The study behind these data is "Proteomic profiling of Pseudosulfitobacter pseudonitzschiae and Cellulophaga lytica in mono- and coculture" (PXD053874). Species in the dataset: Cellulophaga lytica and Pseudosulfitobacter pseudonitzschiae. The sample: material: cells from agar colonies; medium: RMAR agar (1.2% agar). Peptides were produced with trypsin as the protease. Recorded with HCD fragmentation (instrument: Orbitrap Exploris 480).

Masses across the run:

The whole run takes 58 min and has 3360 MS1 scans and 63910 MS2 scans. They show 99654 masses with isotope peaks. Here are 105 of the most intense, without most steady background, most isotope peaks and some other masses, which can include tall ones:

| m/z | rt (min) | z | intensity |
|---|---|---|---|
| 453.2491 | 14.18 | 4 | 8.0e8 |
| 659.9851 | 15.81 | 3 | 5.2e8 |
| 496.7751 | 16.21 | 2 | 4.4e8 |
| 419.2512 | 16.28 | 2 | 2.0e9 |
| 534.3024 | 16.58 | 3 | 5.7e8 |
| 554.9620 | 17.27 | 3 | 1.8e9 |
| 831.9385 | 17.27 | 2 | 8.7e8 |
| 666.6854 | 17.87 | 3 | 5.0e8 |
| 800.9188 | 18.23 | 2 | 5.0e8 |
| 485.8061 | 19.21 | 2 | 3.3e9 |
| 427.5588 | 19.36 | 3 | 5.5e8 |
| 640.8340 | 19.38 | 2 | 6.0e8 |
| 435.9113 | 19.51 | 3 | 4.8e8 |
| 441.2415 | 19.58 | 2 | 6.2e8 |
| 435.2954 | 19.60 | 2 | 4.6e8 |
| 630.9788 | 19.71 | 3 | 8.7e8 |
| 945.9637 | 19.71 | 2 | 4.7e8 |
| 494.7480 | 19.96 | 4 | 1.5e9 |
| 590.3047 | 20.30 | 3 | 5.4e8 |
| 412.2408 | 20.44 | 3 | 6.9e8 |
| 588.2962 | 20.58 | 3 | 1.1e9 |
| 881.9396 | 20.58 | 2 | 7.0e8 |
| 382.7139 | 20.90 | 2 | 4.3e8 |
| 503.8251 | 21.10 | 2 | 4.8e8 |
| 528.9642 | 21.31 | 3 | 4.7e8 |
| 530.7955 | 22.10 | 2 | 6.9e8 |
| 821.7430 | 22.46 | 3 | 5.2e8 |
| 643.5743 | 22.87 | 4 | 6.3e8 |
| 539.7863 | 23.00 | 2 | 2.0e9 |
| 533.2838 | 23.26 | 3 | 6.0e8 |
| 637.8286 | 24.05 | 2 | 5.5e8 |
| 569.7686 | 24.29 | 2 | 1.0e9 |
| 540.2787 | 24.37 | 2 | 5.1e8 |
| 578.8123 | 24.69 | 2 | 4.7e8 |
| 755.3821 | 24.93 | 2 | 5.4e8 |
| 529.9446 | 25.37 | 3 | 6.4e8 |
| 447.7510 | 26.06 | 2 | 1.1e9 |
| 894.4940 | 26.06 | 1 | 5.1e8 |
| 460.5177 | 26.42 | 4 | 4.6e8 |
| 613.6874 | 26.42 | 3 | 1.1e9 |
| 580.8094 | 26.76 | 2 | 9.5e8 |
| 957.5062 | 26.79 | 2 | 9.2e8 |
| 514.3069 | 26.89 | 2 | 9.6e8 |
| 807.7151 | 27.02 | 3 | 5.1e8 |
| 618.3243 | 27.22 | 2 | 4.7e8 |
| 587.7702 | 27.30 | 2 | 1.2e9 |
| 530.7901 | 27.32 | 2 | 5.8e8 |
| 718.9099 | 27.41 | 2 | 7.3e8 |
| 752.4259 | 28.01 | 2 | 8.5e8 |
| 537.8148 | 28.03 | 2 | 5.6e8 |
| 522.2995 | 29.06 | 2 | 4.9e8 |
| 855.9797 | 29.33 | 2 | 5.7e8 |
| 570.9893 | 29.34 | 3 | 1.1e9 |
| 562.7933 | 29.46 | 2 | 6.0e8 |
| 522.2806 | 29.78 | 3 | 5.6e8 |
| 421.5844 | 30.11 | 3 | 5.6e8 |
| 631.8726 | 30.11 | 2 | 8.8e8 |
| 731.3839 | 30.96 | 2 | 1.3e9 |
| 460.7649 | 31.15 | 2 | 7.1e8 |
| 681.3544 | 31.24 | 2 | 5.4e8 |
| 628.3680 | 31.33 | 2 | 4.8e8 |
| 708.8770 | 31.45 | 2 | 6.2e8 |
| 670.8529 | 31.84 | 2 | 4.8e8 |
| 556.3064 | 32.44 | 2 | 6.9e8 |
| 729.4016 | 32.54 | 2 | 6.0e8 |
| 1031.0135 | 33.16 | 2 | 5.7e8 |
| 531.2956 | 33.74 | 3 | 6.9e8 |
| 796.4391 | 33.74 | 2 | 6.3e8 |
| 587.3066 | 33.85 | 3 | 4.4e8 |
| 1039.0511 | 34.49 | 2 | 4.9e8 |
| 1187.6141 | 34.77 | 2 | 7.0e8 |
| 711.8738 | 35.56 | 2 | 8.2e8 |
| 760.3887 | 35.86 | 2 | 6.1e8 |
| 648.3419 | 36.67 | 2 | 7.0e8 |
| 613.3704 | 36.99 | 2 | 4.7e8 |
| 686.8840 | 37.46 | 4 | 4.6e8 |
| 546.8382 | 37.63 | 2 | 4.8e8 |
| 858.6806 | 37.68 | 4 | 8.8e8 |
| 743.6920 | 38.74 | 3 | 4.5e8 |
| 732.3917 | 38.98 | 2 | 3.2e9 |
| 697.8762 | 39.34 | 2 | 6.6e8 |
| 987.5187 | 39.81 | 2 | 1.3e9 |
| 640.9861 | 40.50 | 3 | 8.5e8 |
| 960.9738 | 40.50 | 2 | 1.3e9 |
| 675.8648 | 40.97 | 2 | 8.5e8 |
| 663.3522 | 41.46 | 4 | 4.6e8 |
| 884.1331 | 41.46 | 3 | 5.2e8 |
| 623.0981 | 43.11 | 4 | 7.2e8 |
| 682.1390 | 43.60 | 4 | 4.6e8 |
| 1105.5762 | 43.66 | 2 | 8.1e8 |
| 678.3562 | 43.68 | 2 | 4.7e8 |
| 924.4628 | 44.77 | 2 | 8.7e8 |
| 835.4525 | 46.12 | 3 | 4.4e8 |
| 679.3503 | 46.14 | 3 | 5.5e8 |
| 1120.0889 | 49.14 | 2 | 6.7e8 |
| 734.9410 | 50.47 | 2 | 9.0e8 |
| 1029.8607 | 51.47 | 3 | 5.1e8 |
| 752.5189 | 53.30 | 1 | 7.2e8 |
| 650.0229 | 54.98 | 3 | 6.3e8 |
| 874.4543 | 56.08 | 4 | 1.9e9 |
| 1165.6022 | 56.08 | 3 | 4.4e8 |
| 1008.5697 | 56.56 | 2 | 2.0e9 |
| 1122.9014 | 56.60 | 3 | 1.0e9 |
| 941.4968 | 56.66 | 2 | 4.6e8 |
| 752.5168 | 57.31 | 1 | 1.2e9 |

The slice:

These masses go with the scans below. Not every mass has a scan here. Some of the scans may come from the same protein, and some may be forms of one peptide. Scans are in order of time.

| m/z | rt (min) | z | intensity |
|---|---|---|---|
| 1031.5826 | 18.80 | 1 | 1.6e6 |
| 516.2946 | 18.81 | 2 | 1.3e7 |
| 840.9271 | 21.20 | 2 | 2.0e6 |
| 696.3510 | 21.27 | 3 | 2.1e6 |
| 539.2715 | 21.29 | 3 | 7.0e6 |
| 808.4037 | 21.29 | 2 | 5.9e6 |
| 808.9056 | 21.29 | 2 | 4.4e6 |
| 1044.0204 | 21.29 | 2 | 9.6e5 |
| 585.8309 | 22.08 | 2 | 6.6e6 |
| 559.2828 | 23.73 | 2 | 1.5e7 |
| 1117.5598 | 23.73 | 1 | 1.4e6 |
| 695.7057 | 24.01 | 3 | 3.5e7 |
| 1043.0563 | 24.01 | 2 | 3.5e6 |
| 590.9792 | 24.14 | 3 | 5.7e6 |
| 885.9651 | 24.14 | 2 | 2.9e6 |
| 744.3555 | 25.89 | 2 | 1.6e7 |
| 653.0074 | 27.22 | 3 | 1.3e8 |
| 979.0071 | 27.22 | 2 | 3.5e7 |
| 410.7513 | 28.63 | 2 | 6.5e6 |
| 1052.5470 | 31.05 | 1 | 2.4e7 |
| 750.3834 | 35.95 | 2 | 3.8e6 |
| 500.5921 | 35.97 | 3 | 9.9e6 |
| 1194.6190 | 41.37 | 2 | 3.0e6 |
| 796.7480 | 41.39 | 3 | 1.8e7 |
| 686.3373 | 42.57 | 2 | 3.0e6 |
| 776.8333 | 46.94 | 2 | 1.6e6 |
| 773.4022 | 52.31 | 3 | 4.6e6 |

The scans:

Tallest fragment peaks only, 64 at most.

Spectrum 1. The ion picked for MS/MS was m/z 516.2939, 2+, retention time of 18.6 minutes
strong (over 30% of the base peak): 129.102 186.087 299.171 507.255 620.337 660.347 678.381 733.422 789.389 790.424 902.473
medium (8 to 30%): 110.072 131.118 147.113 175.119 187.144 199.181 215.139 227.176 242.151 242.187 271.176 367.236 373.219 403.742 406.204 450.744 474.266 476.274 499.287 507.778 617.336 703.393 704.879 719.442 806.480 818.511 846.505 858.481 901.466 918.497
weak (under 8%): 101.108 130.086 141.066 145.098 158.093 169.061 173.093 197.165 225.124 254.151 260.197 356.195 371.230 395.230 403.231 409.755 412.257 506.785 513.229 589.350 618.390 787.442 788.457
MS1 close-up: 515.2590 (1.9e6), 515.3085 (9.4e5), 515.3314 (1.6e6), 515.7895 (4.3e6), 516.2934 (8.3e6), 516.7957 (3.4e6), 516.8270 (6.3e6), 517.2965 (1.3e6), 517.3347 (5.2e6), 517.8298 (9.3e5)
Leading candidate: ANIIITGSSR, good, 90%
Source protein: Short-chain dehydrogenase/reductase SDR (Celly_2074, F0REC0)
Labelled peaks: 175.119: y1; 406.204: y4; 507.255: y5; 620.337: y6; 733.422: y7; 846.505: y8; 186.087: b2; 299.171: b3; 412.257: b4; 169.061: b2-NH3; 395.230: b4-NH3; 158.093: a2; 271.176: a3; 507.778: precursor-NH3 2+

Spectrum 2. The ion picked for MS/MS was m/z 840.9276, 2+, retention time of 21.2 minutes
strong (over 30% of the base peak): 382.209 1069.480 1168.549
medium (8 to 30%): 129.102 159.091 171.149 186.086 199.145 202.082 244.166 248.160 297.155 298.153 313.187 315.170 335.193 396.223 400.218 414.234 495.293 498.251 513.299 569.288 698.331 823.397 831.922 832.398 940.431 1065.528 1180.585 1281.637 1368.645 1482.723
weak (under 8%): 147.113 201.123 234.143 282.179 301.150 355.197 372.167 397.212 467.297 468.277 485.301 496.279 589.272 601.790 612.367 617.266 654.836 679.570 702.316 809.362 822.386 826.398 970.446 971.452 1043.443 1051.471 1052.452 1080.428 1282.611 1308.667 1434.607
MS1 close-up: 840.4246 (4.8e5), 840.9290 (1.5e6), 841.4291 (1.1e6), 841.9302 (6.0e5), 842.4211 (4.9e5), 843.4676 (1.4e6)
Leading candidate: VVNSIVENQEAYTSK, firm, 99%
Source protein: BD-FAE-like domain-containing protein (Celly_0506, F0RA12)
Labelled peaks: 147.113: y1; 234.143: y2; 335.193: y3; 498.251: y4; 569.288: y5; 698.331: y6; 826.398: y7; 940.431: y8; 1069.480: y9; 1168.549: y10; 1281.637: y11; 1368.645: y12; 1482.723: y13; 199.145: b2; 313.187: b3; 400.218: b4; 513.299: b5; 612.367: b6; 129.102: y1-H2O; 809.362: y7-NH3; 1051.471: y9-H2O; 1052.452: y9-NH3; 382.209: b4-H2O; 495.293: b5-H2O; 496.279: b5-NH3; 171.149: a2; 831.922: precursor-H2O 2+; 832.398: precursor-NH3 2+; 201.123: int. SI; 202.082: int. NS; 301.150: int. VNS; 414.234: int. VNSI

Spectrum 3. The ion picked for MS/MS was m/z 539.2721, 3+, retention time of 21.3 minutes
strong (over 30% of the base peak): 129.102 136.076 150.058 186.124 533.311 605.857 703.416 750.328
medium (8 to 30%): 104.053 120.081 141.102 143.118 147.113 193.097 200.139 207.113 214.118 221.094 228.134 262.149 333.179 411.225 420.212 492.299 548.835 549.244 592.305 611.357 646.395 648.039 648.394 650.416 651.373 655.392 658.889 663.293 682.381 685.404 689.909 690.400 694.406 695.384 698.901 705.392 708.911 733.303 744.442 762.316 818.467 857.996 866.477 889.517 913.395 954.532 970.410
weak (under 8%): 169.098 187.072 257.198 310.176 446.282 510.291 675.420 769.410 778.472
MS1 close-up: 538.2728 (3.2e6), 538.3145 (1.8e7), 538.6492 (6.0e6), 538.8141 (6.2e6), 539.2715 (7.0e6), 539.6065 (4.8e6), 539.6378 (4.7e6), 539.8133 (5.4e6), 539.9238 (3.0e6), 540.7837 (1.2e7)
Leading candidate: KYAIGLGYSNESADK, firm, 99%
Source protein: Co-chaperone DjlA N-terminal domain-containing protein (Celly_1748, F0RBF0)
Labelled peaks: 147.113: y1; 333.179: y3; 420.212: y4; 549.244: y5; 663.293: y6; 750.328: y7; 913.395: y8; 970.410: y9; 533.311: b5; 646.395: b6; 703.416: b7; 866.477: b8; 129.102: y1-H2O; 733.303: y7-NH3; 685.404: b7-H2O; 675.420: a7; 228.134: int. GLG; 136.076: immonium Y
Likely also present: SFEHFNSSATVTYK (3+, m/z 539.92): 310.176: y2; 411.225: y3; 510.291: y4; 682.381: y6; 769.410: y7

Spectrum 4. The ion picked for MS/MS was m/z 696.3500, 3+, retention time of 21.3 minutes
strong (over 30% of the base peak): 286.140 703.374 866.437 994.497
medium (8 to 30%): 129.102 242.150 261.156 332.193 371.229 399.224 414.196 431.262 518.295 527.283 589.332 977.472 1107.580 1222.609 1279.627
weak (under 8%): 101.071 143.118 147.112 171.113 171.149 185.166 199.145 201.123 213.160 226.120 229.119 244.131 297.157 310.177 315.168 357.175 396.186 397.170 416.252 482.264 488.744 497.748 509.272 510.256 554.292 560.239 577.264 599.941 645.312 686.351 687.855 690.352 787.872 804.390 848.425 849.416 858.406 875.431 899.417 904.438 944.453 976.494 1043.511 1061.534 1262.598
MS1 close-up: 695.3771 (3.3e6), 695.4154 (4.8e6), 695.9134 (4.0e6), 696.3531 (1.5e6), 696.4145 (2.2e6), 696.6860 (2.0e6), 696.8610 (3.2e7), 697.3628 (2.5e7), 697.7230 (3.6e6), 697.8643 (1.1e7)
Compared with scan 2, the neutral mass is about 406.19 Da heavier. Recurring here: scan 2's b2 and y1. Shifted by that mass: that scan's y4 to 904.438 (y7 here).
Leading candidate: VVNSIVENQEAYTSKDYK, good, 90%
Source protein: BD-FAE-like domain-containing protein (Celly_0506, F0RA12)
Labelled peaks: 147.112: y1; 310.177: y2; 904.438: y7; 787.872: y13 2+; 994.497: y17 2+; 199.145: b2; 129.102: y1-H2O; 171.149: a2; 690.352: precursor-H2O 3+; 101.071: immonium Q
Likely also present: IGDLQYNASVANK (2+, m/z 696.86): 171.113: b2; 261.156: y2; 286.140: b3; 332.193: y3; 399.224: b4; 431.262: y4; 518.295: y5; 527.283: b5; 589.332: y6; 703.374: y7; 804.390: b7; 866.437: y8; 875.431: b8; 1061.534: b10; 1107.580: y10; 1222.609: y11; 1279.627: y12

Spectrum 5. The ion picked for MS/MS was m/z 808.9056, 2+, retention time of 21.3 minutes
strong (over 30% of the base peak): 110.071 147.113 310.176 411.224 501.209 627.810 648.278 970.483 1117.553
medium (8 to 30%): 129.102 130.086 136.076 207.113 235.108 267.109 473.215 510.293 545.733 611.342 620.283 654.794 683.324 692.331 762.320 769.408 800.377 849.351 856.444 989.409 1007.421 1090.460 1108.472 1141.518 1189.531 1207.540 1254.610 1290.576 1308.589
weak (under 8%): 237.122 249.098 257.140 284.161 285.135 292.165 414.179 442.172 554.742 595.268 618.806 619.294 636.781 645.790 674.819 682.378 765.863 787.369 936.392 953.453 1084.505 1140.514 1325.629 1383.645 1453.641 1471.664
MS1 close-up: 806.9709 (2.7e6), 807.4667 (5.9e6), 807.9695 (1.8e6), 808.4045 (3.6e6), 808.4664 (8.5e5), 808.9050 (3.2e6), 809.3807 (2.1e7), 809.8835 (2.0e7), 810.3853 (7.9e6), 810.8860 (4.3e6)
Leading candidate: KYAIGLGYSNESADK at M+1, tentative, 50%
Source protein: Co-chaperone DjlA N-terminal domain-containing protein (Celly_1748, F0RBF0), if the peptide is right
Labelled peaks: 147.113: y1; 1140.514: y11; 292.165: b2; 129.102: y1-H2O; 130.086: y1-NH3; 136.076: immonium Y; 1141.518: y11 isotope

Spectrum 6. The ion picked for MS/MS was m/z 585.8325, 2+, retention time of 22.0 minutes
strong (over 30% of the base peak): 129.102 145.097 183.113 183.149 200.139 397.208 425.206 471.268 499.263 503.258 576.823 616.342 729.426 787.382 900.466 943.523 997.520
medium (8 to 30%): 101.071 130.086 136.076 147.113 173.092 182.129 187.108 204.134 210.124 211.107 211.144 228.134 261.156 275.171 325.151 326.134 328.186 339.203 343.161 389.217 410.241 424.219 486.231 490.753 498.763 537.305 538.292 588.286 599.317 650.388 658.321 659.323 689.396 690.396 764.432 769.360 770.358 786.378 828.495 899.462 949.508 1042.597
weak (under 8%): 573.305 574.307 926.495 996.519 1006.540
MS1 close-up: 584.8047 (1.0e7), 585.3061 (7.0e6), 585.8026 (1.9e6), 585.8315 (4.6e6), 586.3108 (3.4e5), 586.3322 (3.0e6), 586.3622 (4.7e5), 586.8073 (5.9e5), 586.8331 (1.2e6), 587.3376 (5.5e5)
Leading candidate: QVDVLINNAGK, good, 90%
Source protein: Short-chain dehydrogenase/reductase SDR (Celly_2074, F0REC0)
Labelled peaks: 147.113: y1; 204.134: y2; 275.171: y3; 389.217: y4; 503.258: y5; 616.342: y6; 729.426: y7; 828.495: y8; 943.523: y9; 1042.597: y10; 228.134: b2; 343.161: b3; 129.102: y1-H2O; 130.086: y1-NH3; 187.108: y2-NH3; 486.231: y5-NH3; 599.317: y6-NH3; 926.495: y9-NH3; 210.124: b2-H2O; 211.107: b2-NH3; 325.151: b3-H2O; 326.134: b3-NH3; 424.219: b4-H2O; 425.206: b4-NH3; 537.305: b5-H2O; 538.292: b5-NH3; 650.388: b6-H2O; 764.432: b7-H2O; 949.508: b9-H2O; 1006.540: b10-H2O; 101.071: a1; 200.139: a2; 576.823: precursor-H2O 2+; 328.186: int. DVL
Likely also present: TAPLQAYYNK (2+, m/z 584.81): 173.092: b2; 261.156: y2; 658.321: y5; 786.378: y6; 899.462: y7; 996.519: y8

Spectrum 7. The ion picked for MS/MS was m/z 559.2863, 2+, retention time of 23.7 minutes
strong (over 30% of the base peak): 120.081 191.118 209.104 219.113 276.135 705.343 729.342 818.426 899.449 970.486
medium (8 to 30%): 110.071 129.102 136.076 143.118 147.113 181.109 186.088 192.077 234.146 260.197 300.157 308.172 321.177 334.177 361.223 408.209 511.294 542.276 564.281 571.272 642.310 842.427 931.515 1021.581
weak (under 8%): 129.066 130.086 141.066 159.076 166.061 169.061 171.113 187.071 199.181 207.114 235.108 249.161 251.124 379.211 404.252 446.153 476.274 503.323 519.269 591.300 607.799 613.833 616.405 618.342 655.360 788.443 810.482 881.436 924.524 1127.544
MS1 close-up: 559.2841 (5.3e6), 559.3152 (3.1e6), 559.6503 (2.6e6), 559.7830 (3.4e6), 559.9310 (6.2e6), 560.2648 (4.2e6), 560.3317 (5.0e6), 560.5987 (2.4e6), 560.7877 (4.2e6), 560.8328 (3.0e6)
Leading candidate: FAGLSAYSSSK, good, 90%
Source protein: Short-chain dehydrogenase/reductase SDR (Celly_2074, F0REC0)
Labelled peaks: 147.113: y1; 234.146: y2; 321.177: y3; 408.209: y4; 571.272: y5; 642.310: y6; 729.342: y7; 842.427: y8; 899.449: y9; 970.486: y10; 219.113: b2; 276.135: b3; 129.102: y1-H2O; 130.086: y1-NH3; 881.436: y9-H2O; 191.118: a2; 129.066: int. AG; 141.066: int. SA-H2O; 143.118: int. GL-CO; 159.076: int. SA; 171.113: int. GL; 207.114: int. AY-CO; 235.108: int. AY; 120.081: immonium F; 136.076: immonium Y
Likely also present: AHVAYIPNGHIVGLSK (3+, m/z 559.32): 209.104: b2; 308.172: b3; 379.211: b4; 404.252: y4; 503.323: y5; 542.276: b5; 616.405: y6; 655.360: b6; 810.482: y8; 924.524: y9; 1021.581: y10

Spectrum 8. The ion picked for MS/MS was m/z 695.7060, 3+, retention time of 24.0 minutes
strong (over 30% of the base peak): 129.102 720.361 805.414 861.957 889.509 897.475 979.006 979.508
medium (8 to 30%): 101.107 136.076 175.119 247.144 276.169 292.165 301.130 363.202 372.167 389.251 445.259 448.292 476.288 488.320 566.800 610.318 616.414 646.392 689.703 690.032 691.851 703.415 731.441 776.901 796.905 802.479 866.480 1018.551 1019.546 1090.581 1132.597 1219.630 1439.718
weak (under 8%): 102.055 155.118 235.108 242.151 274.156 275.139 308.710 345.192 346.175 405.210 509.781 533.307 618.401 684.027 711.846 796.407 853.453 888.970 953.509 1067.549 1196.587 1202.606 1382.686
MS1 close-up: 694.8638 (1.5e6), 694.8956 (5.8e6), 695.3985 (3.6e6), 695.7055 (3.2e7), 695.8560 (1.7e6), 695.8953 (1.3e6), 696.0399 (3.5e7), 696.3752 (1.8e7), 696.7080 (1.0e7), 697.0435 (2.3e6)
Relative to scan 3, this peptide measures about 469.30 Da heavier. The peaks in common include that scan's b5, b6, b7 and b8. Moved by the same mass: that scan's y1 to 616.414 (y5 here), y3 to 802.479 (y7 here), y4 to 889.509 (y8 here), y5 to 1018.551 (y9 here), y6 to 1132.597 (y10 here).
Leading candidate: KYAIGLGYSNESADKVITR, firm, 99%
Source protein: Co-chaperone DjlA N-terminal domain-containing protein (Celly_1748, F0RBF0)
Labelled peaks: 175.119: y1; 276.169: y2; 389.251: y3; 488.320: y4; 616.414: y5; 308.710: y5 2+; 731.441: y6; 802.479: y7; 889.509: y8; 445.259: y8 2+; 1018.551: y9; 509.781: y9 2+; 1132.597: y10; 566.800: y10 2+; 1219.630: y11; 610.318: y11 2+; 1382.686: y12; 691.851: y12 2+; 1439.718: y13; 720.361: y13 2+; 776.901: y14 2+; 805.414: y15 2+; 861.957: y16 2+; 897.475: y17 2+; 979.006: y18 2+; 292.165: b2; 363.202: b3; 476.288: b4; 533.307: b5; 646.392: b6; 703.415: b7; 866.480: b8; 953.509: b9; 1067.549: b10; 1196.587: b11; 1202.606: y11-NH3; 711.846: y13-NH3 2+; 796.407: y15-H2O 2+; 796.905: y15-NH3 2+; 888.970: y17-NH3 2+; 274.156: b2-H2O; 275.139: b2-NH3; 345.192: b3-H2O; 346.175: b3-NH3; 101.107: a1; 448.292: a4; 618.401: a6; 689.703: precursor-H2O 3+; 690.032: precursor-NH3 3+; 235.108: int. YA; 242.151: int. AIG; 102.055: immonium E; 136.076: immonium Y; 979.508: y18 2+ isotope

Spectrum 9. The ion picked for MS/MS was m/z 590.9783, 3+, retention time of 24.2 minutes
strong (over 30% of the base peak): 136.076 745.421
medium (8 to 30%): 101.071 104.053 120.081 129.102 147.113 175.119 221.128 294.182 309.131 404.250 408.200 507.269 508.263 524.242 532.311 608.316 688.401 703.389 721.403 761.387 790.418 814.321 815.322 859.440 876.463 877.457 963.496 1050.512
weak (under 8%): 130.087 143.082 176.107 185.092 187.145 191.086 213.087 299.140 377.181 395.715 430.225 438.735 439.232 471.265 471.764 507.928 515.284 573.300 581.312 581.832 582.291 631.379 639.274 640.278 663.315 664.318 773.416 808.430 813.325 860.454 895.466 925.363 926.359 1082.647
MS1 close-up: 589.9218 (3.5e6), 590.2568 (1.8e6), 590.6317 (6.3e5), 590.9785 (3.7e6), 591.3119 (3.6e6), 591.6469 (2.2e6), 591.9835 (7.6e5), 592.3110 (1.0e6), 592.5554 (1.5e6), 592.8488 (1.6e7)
Leading candidate: NGHVVTISSMGGVQGSLK, firm, 99%
Source protein: Short-chain dehydrogenase/reductase SDR (Celly_2074, F0REC0)
Labelled peaks: 147.113: y1; 404.250: y4; 532.311: y5; 631.379: y6; 688.401: y7; 745.421: y8; 876.463: y9; 438.735: y9 2+; 963.496: y10; 309.131: b3; 408.200: b4; 507.269: b5; 608.316: b6; 721.403: b7; 808.430: b8; 895.466: b9; 129.102: y1-H2O; 130.087: y1-NH3; 515.284: y5-NH3; 859.440: y9-NH3; 430.225: y9-NH3 2+; 573.300: y12-H2O 2+; 703.389: b7-H2O; 790.418: b8-H2O; 395.715: b8-H2O 2+; 877.457: b9-H2O; 439.232: b9-H2O 2+; 101.071: immonium Q; 104.053: immonium M

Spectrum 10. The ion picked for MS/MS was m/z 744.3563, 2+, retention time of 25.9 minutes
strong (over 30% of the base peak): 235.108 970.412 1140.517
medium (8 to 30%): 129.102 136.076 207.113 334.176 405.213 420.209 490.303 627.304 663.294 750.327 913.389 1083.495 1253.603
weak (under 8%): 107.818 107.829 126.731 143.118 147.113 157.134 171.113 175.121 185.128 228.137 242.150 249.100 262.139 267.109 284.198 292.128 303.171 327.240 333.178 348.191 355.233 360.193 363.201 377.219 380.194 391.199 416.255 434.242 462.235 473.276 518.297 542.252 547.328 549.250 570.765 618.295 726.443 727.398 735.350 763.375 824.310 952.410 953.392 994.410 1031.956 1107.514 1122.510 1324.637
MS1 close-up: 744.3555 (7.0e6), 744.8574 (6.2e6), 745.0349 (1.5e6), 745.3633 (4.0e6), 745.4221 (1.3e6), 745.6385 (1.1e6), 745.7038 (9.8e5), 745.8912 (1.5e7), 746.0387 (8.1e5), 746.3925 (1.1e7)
Compared with scan 3, this peptide measures about 128.10 Da lighter. Recurring here: scan 3's y1, y3, y4, y5, y6, y7, y8 and y9. Shifted by that mass: scan 3's b5 to 405.213 (b4 here), b6 to 518.297 (b5 here).
Leading candidate: YAIGLGYSNESADK, firm, 99%
Source protein: Co-chaperone DjlA N-terminal domain-containing protein (Celly_1748, F0RBF0)
Labelled peaks: 147.113: y1; 262.139: y2; 333.178: y3; 420.209: y4; 549.250: y5; 663.294: y6; 750.327: y7; 913.389: y8; 970.412: y9; 1083.495: y10; 542.252: y10 2+; 1140.517: y11; 570.765: y11 2+; 1253.603: y12; 627.304: y12 2+; 1324.637: y13; 235.108: b2; 348.191: b3; 405.213: b4; 518.297: b5; 129.102: y1-H2O; 953.392: y9-NH3; 1122.510: y11-H2O; 618.295: y12-H2O 2+; 207.113: a2; 377.219: a4; 490.303: a5; 735.350: precursor-H2O 2+; 143.118: int. IG-CO; 157.134: int. AI-CO; 171.113: int. IG; 185.128: int. AI; 242.150: int. AIG; 284.198: int. IGL; 334.176: int. LGY; 355.233: int. AIGL; 391.199: int. GLGY; 136.076: immonium Y

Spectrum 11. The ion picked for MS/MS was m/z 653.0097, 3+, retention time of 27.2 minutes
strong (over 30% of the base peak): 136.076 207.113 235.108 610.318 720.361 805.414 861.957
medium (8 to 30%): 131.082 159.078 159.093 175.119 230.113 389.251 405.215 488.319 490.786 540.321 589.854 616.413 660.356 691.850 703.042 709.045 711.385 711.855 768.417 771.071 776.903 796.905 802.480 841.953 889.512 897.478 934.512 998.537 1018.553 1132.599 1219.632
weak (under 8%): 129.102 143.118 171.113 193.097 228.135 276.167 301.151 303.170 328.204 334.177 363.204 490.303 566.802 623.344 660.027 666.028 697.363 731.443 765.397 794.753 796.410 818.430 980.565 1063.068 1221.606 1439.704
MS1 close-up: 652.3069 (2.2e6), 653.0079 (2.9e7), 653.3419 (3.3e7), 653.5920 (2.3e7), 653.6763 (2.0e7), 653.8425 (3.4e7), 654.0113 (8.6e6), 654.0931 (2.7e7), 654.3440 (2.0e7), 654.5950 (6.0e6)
Against scan 8, the neutral mass is about 128.09 Da lighter. Recurring here: that scan's y11 2+, y12 2+, y13, y13 2+, y14 2+, y15 2+, y16 2+ and y17 2+. Moved by the same mass: that scan's b3 to 235.108 (b2 here), b5 to 405.215 (b4 here).
Leading candidate: YAIGLGYSNESADKVITR, firm, 99%
Source protein: Co-chaperone DjlA N-terminal domain-containing protein (Celly_1748, F0RBF0)
Labelled peaks: 175.119: y1; 276.167: y2; 389.251: y3; 488.319: y4; 616.413: y5; 731.443: y6; 802.480: y7; 889.512: y8; 1018.553: y9; 1132.599: y10; 566.802: y10 2+; 1219.632: y11; 610.318: y11 2+; 691.850: y12 2+; 1439.704: y13; 720.361: y13 2+; 776.903: y14 2+; 805.414: y15 2+; 861.957: y16 2+; 897.478: y17 2+; 235.108: b2; 405.215: b4; 711.855: y13-NH3 2+; 796.410: y15-H2O 2+; 796.905: y15-NH3 2+; 207.113: a2; 131.082: int. SA-CO; 143.118: int. IG-CO; 159.078: int. SA; 171.113: int. IG; 228.135: int. GLG; 334.177: int. LGY; 136.076: immonium Y

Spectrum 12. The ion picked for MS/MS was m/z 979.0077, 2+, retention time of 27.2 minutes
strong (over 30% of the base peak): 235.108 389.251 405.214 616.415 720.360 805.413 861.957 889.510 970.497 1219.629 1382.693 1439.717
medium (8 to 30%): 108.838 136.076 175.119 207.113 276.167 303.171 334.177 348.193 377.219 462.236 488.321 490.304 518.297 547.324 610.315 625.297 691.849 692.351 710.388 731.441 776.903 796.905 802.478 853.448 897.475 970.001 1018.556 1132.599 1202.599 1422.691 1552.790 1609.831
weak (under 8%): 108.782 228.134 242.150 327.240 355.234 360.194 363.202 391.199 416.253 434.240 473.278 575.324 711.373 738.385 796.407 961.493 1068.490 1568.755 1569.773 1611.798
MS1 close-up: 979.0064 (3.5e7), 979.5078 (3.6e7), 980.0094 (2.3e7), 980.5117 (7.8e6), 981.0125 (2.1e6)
The same neutral mass as scan 11, at another charge and at about the same time. Recurring here: scan 11's y11 2+, y12 2+, y13, y13 2+, y14 2+, y15 2+, y16 2+ and y17 2+.
Leading candidate: YAIGLGYSNESADKVITR, firm, 99%
Source protein: Co-chaperone DjlA N-terminal domain-containing protein (Celly_1748, F0RBF0)
Labelled peaks: 175.119: y1; 276.167: y2; 389.251: y3; 488.321: y4; 616.415: y5; 731.441: y6; 802.478: y7; 889.510: y8; 1018.556: y9; 1132.599: y10; 1219.629: y11; 610.315: y11 2+; 1382.693: y12; 691.849: y12 2+; 1439.717: y13; 720.360: y13 2+; 1552.790: y14; 776.903: y14 2+; 1609.831: y15; 805.413: y15 2+; 861.957: y16 2+; 897.475: y17 2+; 235.108: b2; 348.193: b3; 405.214: b4; 518.297: b5; 575.324: b6; 738.385: b7; 1068.490: b10; 1568.755: b15; 1202.599: y11-NH3; 1422.691: y13-NH3; 796.407: y15-H2O 2+; 796.905: y15-NH3 2+; 853.448: y16-NH3 2+; 207.113: a2; 377.219: a4; 490.304: a5; 547.324: a6; 710.388: a7; 970.001: precursor-H2O 2+; 970.497: precursor-NH3 2+; 228.134: int. GLG; 242.150: int. AIG; 334.177: int. LGY; 355.234: int. AIGL; 391.199: int. GLGY; 136.076: immonium Y; 692.351: y12 2+ isotope

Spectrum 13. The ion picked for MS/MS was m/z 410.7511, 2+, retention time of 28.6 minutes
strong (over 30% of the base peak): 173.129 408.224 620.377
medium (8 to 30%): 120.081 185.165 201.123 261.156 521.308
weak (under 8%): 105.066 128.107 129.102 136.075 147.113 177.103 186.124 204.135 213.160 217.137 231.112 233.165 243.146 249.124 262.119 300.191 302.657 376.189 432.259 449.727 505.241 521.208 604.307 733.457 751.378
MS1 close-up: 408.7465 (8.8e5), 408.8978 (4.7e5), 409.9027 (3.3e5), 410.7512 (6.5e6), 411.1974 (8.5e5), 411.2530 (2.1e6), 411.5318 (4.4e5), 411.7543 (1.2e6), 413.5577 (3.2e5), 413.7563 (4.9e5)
Leading candidate: SIVIFGGK, firm, 99%
Source protein: Co-chaperone DjlA N-terminal domain-containing protein (Celly_1748, F0RBF0)
Labelled peaks: 147.113: y1; 204.135: y2; 261.156: y3; 408.224: y4; 521.308: y5; 620.377: y6; 733.457: y7; 201.123: b2; 300.191: b3; 129.102: y1-H2O; 186.124: y2-H2O; 243.146: y3-H2O; 173.129: a2; 185.165: int. IV-CO; 213.160: int. IV; 262.119: int. FGG; 120.081: immonium F

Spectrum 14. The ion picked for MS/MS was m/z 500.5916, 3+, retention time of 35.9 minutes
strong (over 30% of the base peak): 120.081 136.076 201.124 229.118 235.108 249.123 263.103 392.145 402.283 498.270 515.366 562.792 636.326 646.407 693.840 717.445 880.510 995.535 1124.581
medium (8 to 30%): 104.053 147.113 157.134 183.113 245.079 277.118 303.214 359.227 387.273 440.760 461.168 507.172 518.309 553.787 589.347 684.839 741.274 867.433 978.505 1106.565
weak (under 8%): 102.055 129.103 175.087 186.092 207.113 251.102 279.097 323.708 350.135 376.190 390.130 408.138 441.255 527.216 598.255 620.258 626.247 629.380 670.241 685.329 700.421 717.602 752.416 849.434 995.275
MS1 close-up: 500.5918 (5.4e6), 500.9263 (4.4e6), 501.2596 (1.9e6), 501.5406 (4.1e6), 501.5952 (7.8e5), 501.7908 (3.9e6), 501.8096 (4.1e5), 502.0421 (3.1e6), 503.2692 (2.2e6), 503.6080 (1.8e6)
Leading candidate: LDFEDYAMLVRK, firm, 99%
Source protein: Co-chaperone DjlA N-terminal domain-containing protein (Celly_1748, F0RBF0)
Labelled peaks: 147.113: y1; 303.214: y2; 402.283: y3; 515.366: y4; 646.407: y5; 323.708: y5 2+; 717.445: y6; 359.227: y6 2+; 880.510: y7; 440.760: y7 2+; 995.535: y8; 498.270: y8 2+; 1124.581: y9; 562.792: y9 2+; 636.326: y10 2+; 693.840: y11 2+; 229.118: b2; 376.190: b3; 620.258: b5; 129.103: y1-H2O; 629.380: y5-NH3; 700.421: y6-NH3; 978.505: y8-NH3; 1106.565: y9-H2O; 553.787: y9-H2O 2+; 684.839: y11-H2O 2+; 685.329: y11-NH3 2+; 201.124: a2; 207.113: int. YA-CO; 235.108: int. YA; 245.079: int. ED; 249.123: int. FE-CO; 251.102: int. DY-CO; 263.103: int. DF; 277.118: int. FE; 279.097: int. DY; 350.135: int. DYA; 390.130: int. EDY-H2O; 392.145: int. DFE; 408.138: int. EDY; 507.172: int. DFED; 102.055: immonium E; 104.053: immonium M; 120.081: immonium F; 136.076: immonium Y

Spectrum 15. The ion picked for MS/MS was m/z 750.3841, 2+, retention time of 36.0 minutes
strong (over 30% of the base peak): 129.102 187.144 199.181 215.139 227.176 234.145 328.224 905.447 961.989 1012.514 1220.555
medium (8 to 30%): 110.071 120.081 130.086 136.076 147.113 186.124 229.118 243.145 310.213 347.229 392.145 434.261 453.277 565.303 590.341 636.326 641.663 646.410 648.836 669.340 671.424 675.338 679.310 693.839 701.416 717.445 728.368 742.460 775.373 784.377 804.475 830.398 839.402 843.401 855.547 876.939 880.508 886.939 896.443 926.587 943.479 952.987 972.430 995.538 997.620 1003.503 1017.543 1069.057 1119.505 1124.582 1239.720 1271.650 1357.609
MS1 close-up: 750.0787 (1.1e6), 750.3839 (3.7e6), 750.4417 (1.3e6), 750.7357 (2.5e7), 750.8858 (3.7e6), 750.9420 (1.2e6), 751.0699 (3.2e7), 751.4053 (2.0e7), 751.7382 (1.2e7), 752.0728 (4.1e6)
Same neutral mass as scan 14, in a different charge state and at about the same time. Shared peaks include scan 14's y1, y5, y6, y7, y8, y9, y10 2+ and y11 2+.
Leading candidate: LDFEDYAMLVRK, firm, 99%
Source protein: Co-chaperone DjlA N-terminal domain-containing protein (Celly_1748, F0RBF0)
Labelled peaks: 147.113: y1; 646.410: y5; 717.445: y6; 880.508: y7; 995.538: y8; 1124.582: y9; 1271.650: y10; 636.326: y10 2+; 693.839: y11 2+; 229.118: b2; 129.102: y1-H2O; 130.086: y1-NH3; 120.081: immonium F; 136.076: immonium Y
Likely also present: IFGGQAAIAGNILVR (2+, m/z 750.44): 671.424: y6; 742.460: y7; 855.547: y8; 997.620: y10; 1239.720: y13

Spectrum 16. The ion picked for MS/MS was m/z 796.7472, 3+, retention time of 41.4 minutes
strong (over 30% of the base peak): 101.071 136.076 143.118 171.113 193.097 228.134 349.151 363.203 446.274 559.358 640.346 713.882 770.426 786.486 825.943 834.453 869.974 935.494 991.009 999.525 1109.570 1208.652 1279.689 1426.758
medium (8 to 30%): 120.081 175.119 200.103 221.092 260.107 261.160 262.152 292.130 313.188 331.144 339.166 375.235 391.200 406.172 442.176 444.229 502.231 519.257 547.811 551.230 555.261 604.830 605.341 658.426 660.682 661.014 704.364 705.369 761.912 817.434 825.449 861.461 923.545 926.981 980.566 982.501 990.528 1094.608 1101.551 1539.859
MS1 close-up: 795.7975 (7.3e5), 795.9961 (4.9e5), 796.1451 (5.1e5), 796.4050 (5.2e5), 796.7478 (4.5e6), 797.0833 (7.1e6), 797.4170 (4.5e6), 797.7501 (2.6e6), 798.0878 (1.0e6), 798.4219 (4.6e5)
Leading candidate: GIGYQMAQLFANNGHQVLALSR, firm, 99%
Source protein: Short-chain dehydrogenase/reductase SDR (Celly_2074, F0REC0)
Labelled peaks: 175.119: y1; 262.152: y2; 375.235: y3; 446.274: y4; 559.358: y5; 658.426: y6; 786.486: y7; 923.545: y8; 980.566: y9; 1094.608: y10; 547.811: y10 2+; 1208.652: y11; 604.830: y11 2+; 1279.689: y12; 640.346: y12 2+; 1426.758: y13; 713.882: y13 2+; 770.426: y14 2+; 834.453: y15 2+; 869.974: y16 2+; 935.494: y17 2+; 999.525: y18 2+; 1109.570: y20 2+; 171.113: b2; 228.134: b3; 391.200: b4; 519.257: b5; 705.369: y13-NH3 2+; 761.912: y14-NH3 2+; 825.449: y15-H2O 2+; 825.943: y15-NH3 2+; 861.461: y16-NH3 2+; 926.981: y17-NH3 2+; 991.009: y18-NH3 2+; 502.231: b5-NH3; 143.118: a2; 363.203: a4; 193.097: int. GY-CO; 200.103: int. AQ; 221.092: int. GY; 260.107: int. QM; 261.160: int. LF; 292.130: int. YQ; 313.188: int. AQL; 331.144: int. QMA; 349.151: int. GYQ; 444.229: int. MAQL; 101.071: immonium Q; 120.081: immonium F; 136.076: immonium Y

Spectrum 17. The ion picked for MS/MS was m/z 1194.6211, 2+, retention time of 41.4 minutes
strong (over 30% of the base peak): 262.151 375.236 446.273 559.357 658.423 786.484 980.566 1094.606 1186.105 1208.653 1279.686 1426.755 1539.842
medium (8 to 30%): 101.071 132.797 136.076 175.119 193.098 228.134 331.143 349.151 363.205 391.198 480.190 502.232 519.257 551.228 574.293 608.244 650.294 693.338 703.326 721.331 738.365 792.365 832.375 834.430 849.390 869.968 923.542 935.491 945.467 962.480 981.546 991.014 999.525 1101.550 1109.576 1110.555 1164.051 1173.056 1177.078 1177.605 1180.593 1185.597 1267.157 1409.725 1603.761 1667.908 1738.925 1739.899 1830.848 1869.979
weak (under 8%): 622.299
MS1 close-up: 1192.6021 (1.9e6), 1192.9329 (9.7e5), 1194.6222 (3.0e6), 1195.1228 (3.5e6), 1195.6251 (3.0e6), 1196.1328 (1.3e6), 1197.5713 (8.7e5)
Same neutral mass as scan 16, at another charge and at about the same time. Shared peaks include that scan's y10, y11, y12, y13, y16 2+, y17 2+, y18 2+ and y20 2+.
Leading candidate: GIGYQMAQLFANNGHQVLALSR, firm, 99%
Source protein: Short-chain dehydrogenase/reductase SDR (Celly_2074, F0REC0)
Labelled peaks: 175.119: y1; 262.151: y2; 375.236: y3; 446.273: y4; 559.357: y5; 658.423: y6; 786.484: y7; 923.542: y8; 980.566: y9; 1094.606: y10; 1208.653: y11; 1279.686: y12; 1426.755: y13; 1539.842: y14; 1667.908: y15; 1738.925: y16; 869.968: y16 2+; 1869.979: y17; 935.491: y17 2+; 999.525: y18 2+; 1109.576: y20 2+; 228.134: b3; 391.198: b4; 519.257: b5; 650.294: b6; 721.331: b7; 849.390: b8; 962.480: b9; 1180.593: b11; 1409.725: y13-NH3; 991.014: y18-NH3 2+; 502.232: b5-NH3; 703.326: b7-H2O; 832.375: b8-NH3; 363.205: a4; 622.299: a6; 693.338: a7; 1186.105: precursor-NH3 2+; 331.143: int. QMA; 349.151: int. GYQ; 480.190: int. GYQM; 101.071: immonium Q; 136.076: immonium Y

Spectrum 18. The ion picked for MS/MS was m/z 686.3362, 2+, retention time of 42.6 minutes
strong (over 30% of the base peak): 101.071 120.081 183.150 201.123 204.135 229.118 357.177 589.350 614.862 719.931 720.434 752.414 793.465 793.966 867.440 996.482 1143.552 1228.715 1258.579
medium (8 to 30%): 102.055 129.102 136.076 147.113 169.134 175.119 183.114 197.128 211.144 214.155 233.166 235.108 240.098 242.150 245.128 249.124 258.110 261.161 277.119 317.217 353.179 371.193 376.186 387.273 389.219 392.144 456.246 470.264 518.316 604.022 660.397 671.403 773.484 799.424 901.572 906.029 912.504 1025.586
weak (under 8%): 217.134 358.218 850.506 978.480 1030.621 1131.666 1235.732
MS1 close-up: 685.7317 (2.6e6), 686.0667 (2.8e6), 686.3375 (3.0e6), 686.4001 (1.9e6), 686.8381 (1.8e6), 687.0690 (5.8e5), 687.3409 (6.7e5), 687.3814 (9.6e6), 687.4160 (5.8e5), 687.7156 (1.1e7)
Against scan 14, this peptide measures about 128.10 Da lighter. Recurring here: scan 14's b2 and b3. Shifted by that mass: scan 14's y2 to 175.119 (y1 here), y4 to 387.273 (y3 here), y5 to 518.316 (y4 here), y6 to 589.350 (y5 here), y7 to 752.414 (y6 here).
Leading candidate: LDFEDYAMLVR, firm, 99%
Source protein: Co-chaperone DjlA N-terminal domain-containing protein (Celly_1748, F0RBF0)
Labelled peaks: 175.119: y1; 387.273: y3; 518.316: y4; 589.350: y5; 752.414: y6; 867.440: y7; 996.482: y8; 1143.552: y9; 1258.579: y10; 229.118: b2; 376.186: b3; 978.480: y8-H2O; 201.123: a2; 392.144: int. DFE; 102.055: immonium E; 120.081: immonium F; 136.076: immonium Y

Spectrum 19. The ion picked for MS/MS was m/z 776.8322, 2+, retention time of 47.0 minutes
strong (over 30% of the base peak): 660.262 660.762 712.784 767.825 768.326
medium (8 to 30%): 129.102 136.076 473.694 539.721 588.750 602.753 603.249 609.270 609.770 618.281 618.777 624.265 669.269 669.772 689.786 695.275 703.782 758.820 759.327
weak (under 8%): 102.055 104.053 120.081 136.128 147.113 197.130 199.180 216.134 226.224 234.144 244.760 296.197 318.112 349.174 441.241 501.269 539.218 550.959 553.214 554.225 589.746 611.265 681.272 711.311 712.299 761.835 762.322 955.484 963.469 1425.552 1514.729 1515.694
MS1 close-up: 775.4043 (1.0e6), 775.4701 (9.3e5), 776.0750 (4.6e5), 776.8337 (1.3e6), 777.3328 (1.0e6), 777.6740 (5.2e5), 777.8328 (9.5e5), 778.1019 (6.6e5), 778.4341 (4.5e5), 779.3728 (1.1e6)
Leading candidate: unknown

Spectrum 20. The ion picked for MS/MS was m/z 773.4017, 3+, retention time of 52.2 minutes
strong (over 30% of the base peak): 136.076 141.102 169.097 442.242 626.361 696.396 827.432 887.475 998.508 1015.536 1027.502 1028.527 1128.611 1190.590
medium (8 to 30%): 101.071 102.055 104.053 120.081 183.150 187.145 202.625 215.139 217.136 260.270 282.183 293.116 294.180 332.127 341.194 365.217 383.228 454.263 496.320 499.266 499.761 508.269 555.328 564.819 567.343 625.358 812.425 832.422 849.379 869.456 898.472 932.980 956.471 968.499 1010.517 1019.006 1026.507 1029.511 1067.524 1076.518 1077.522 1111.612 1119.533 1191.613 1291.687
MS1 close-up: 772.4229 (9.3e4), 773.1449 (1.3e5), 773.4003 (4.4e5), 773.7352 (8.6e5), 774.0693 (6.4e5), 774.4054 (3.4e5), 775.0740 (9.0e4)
Leading candidate: APITALEMAEYIQNFALTGHK, firm, 98%
Source protein: Short-chain dehydrogenase/reductase SDR (Celly_2074, F0REC0)
Labelled peaks: 341.194: y3; 442.242: y4; 555.328: y5; 626.361: y6; 887.475: y8; 1015.536: y9; 508.269: y9 2+; 1128.611: y10; 564.819: y10 2+; 1291.687: y11; 932.980: y16 2+; 968.499: y17 2+; 1019.006: y18 2+; 169.097: b2; 282.183: b3; 383.228: b4; 454.263: b5; 567.343: b6; 696.396: b7; 827.432: b8; 898.472: b9; 1027.502: b10; 1190.590: b11; 869.456: y8-H2O; 998.508: y9-NH3; 499.266: y9-H2O 2+; 499.761: y9-NH3 2+; 365.217: b4-H2O; 1077.522: b20-H2O 2+; 141.102: a2; 187.145: int. IT-CO; 215.139: int. IT; 293.116: int. EY; 332.127: int. EMA; 625.358: int. PITALE; 101.071: immonium Q; 102.055: immonium E; 104.053: immonium M; 120.081: immonium F; 136.076: immonium Y

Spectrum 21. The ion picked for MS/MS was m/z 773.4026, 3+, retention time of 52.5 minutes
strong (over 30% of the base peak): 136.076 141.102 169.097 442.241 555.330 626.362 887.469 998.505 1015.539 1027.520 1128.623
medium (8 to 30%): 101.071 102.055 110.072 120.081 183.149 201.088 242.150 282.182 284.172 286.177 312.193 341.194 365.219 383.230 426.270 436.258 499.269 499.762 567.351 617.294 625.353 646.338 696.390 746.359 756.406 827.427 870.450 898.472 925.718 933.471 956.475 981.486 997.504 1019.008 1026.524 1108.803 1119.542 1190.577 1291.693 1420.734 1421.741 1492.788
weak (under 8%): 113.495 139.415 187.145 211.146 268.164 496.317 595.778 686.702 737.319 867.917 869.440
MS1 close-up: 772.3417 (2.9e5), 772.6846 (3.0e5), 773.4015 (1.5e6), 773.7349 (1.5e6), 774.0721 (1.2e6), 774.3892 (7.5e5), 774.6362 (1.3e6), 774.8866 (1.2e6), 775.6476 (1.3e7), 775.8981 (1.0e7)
The same precursor as scan 20 and at about the same time. Recurring here: that scan's y4, y5, y6, y8, y9, y10, y11 and y18 2+.
Leading candidate: APITALEMAEYIQNFALTGHK, firm, 98%
Source protein: Short-chain dehydrogenase/reductase SDR (Celly_2074, F0REC0)
Labelled peaks: 284.172: y2; 341.194: y3; 442.241: y4; 555.330: y5; 626.362: y6; 887.469: y8; 1015.539: y9; 1128.623: y10; 1291.693: y11; 646.338: y11 2+; 1420.734: y12; 1019.008: y18 2+; 169.097: b2; 282.182: b3; 383.230: b4; 567.351: b6; 696.390: b7; 827.427: b8; 898.472: b9; 1027.520: b10; 1190.577: b11; 756.406: y7-NH3; 870.450: y8-NH3; 997.504: y9-H2O; 998.505: y9-NH3; 499.269: y9-H2O 2+; 499.762: y9-NH3 2+; 867.917: y15-NH3 2+; 365.219: b4-H2O; 436.258: b5-H2O; 141.102: a2; 183.149: int. PI-CO; 201.088: int. AE; 211.146: int. PI; 242.150: int. IQ; 268.164: int. ITA-H2O; 286.177: int. ITA; 312.193: int. PIT; 496.317: int. PITAL; 625.353: int. PITALE; 101.071: immonium Q; 102.055: immonium E; 110.072: immonium H; 120.081: immonium F; 136.076: immonium Y; 1421.741: y12 isotope

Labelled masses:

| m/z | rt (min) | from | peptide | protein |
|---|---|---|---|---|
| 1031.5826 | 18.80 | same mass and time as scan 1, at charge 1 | ANIIITGSSR | Short-chain dehydrogenase/reductase SDR (F0REC0) |
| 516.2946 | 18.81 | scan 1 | ANIIITGSSR | Short-chain dehydrogenase/reductase SDR (F0REC0) |
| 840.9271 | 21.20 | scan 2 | VVNSIVENQEAYTSK | BD-FAE-like domain-containing protein (F0RA12) |
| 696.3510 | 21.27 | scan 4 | VVNSIVENQEAYTSKDYK | BD-FAE-like domain-containing protein (F0RA12) |
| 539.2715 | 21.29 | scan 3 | KYAIGLGYSNESADK | Co-chaperone DjlA N-terminal domain-containing protein (F0RBF0) |
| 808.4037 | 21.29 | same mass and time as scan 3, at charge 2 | KYAIGLGYSNESADK | Co-chaperone DjlA N-terminal domain-containing protein (F0RBF0) |
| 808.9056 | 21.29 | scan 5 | KYAIGLGYSNESADK at M+1 (uncertain) | Co-chaperone DjlA N-terminal domain-containing protein (F0RBF0), if the peptide is right |
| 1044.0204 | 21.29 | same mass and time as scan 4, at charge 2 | VVNSIVENQEAYTSKDYK | BD-FAE-like domain-containing protein (F0RA12) |
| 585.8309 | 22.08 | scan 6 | QVDVLINNAGK | Short-chain dehydrogenase/reductase SDR (F0REC0) |
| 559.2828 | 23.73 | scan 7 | FAGLSAYSSSK | Short-chain dehydrogenase/reductase SDR (F0REC0) |
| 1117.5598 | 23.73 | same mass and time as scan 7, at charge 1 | FAGLSAYSSSK | Short-chain dehydrogenase/reductase SDR (F0REC0) |
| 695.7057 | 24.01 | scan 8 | KYAIGLGYSNESADKVITR | Co-chaperone DjlA N-terminal domain-containing protein (F0RBF0) |
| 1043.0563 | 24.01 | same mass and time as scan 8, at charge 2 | KYAIGLGYSNESADKVITR | Co-chaperone DjlA N-terminal domain-containing protein (F0RBF0) |
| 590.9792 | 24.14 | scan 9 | NGHVVTISSMGGVQGSLK | Short-chain dehydrogenase/reductase SDR (F0REC0) |
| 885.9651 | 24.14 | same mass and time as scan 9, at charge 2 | NGHVVTISSMGGVQGSLK | Short-chain dehydrogenase/reductase SDR (F0REC0) |
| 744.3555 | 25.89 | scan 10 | YAIGLGYSNESADK | Co-chaperone DjlA N-terminal domain-containing protein (F0RBF0) |
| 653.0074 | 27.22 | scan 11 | YAIGLGYSNESADKVITR | Co-chaperone DjlA N-terminal domain-containing protein (F0RBF0) |
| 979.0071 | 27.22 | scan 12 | YAIGLGYSNESADKVITR | Co-chaperone DjlA N-terminal domain-containing protein (F0RBF0) |
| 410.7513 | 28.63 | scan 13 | SIVIFGGK | Co-chaperone DjlA N-terminal domain-containing protein (F0RBF0) |
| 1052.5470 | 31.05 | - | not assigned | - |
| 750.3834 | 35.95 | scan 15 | LDFEDYAMLVRK | Co-chaperone DjlA N-terminal domain-containing protein (F0RBF0) |
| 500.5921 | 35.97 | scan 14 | LDFEDYAMLVRK | Co-chaperone DjlA N-terminal domain-containing protein (F0RBF0) |
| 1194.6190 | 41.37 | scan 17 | GIGYQMAQLFANNGHQVLALSR | Short-chain dehydrogenase/reductase SDR (F0REC0) |
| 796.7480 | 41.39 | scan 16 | GIGYQMAQLFANNGHQVLALSR | Short-chain dehydrogenase/reductase SDR (F0REC0) |
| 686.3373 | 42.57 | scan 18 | LDFEDYAMLVR | Co-chaperone DjlA N-terminal domain-containing protein (F0RBF0) |
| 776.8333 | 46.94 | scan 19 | not assigned | - |
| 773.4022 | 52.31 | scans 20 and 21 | APITALEMAEYIQNFALTGHK | Short-chain dehydrogenase/reductase SDR (F0REC0) |

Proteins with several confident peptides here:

- Scans 1, 6, 7, 9, 16, 17, 20 and 21: 6 peptides of Short-chain dehydrogenase/reductase SDR (Celly_2074, F0REC0). These scans cover residues 2-33, 72-82, 121-149 and 192-212 of its 226 residues.
- Scans 2 and 4: 2 peptides of BD-FAE-like domain-containing protein (Celly_0506, F0RA12). These scans cover residues 280-297 of its 312 residues.
- Scans 3, 8, 10, 11, 12, 13, 14, 15 and 18: 7 peptides of Co-chaperone DjlA N-terminal domain-containing protein (Celly_1748, F0RBF0). These scans cover residues 102-140 of its 140 residues. Scan 5 may belong here too.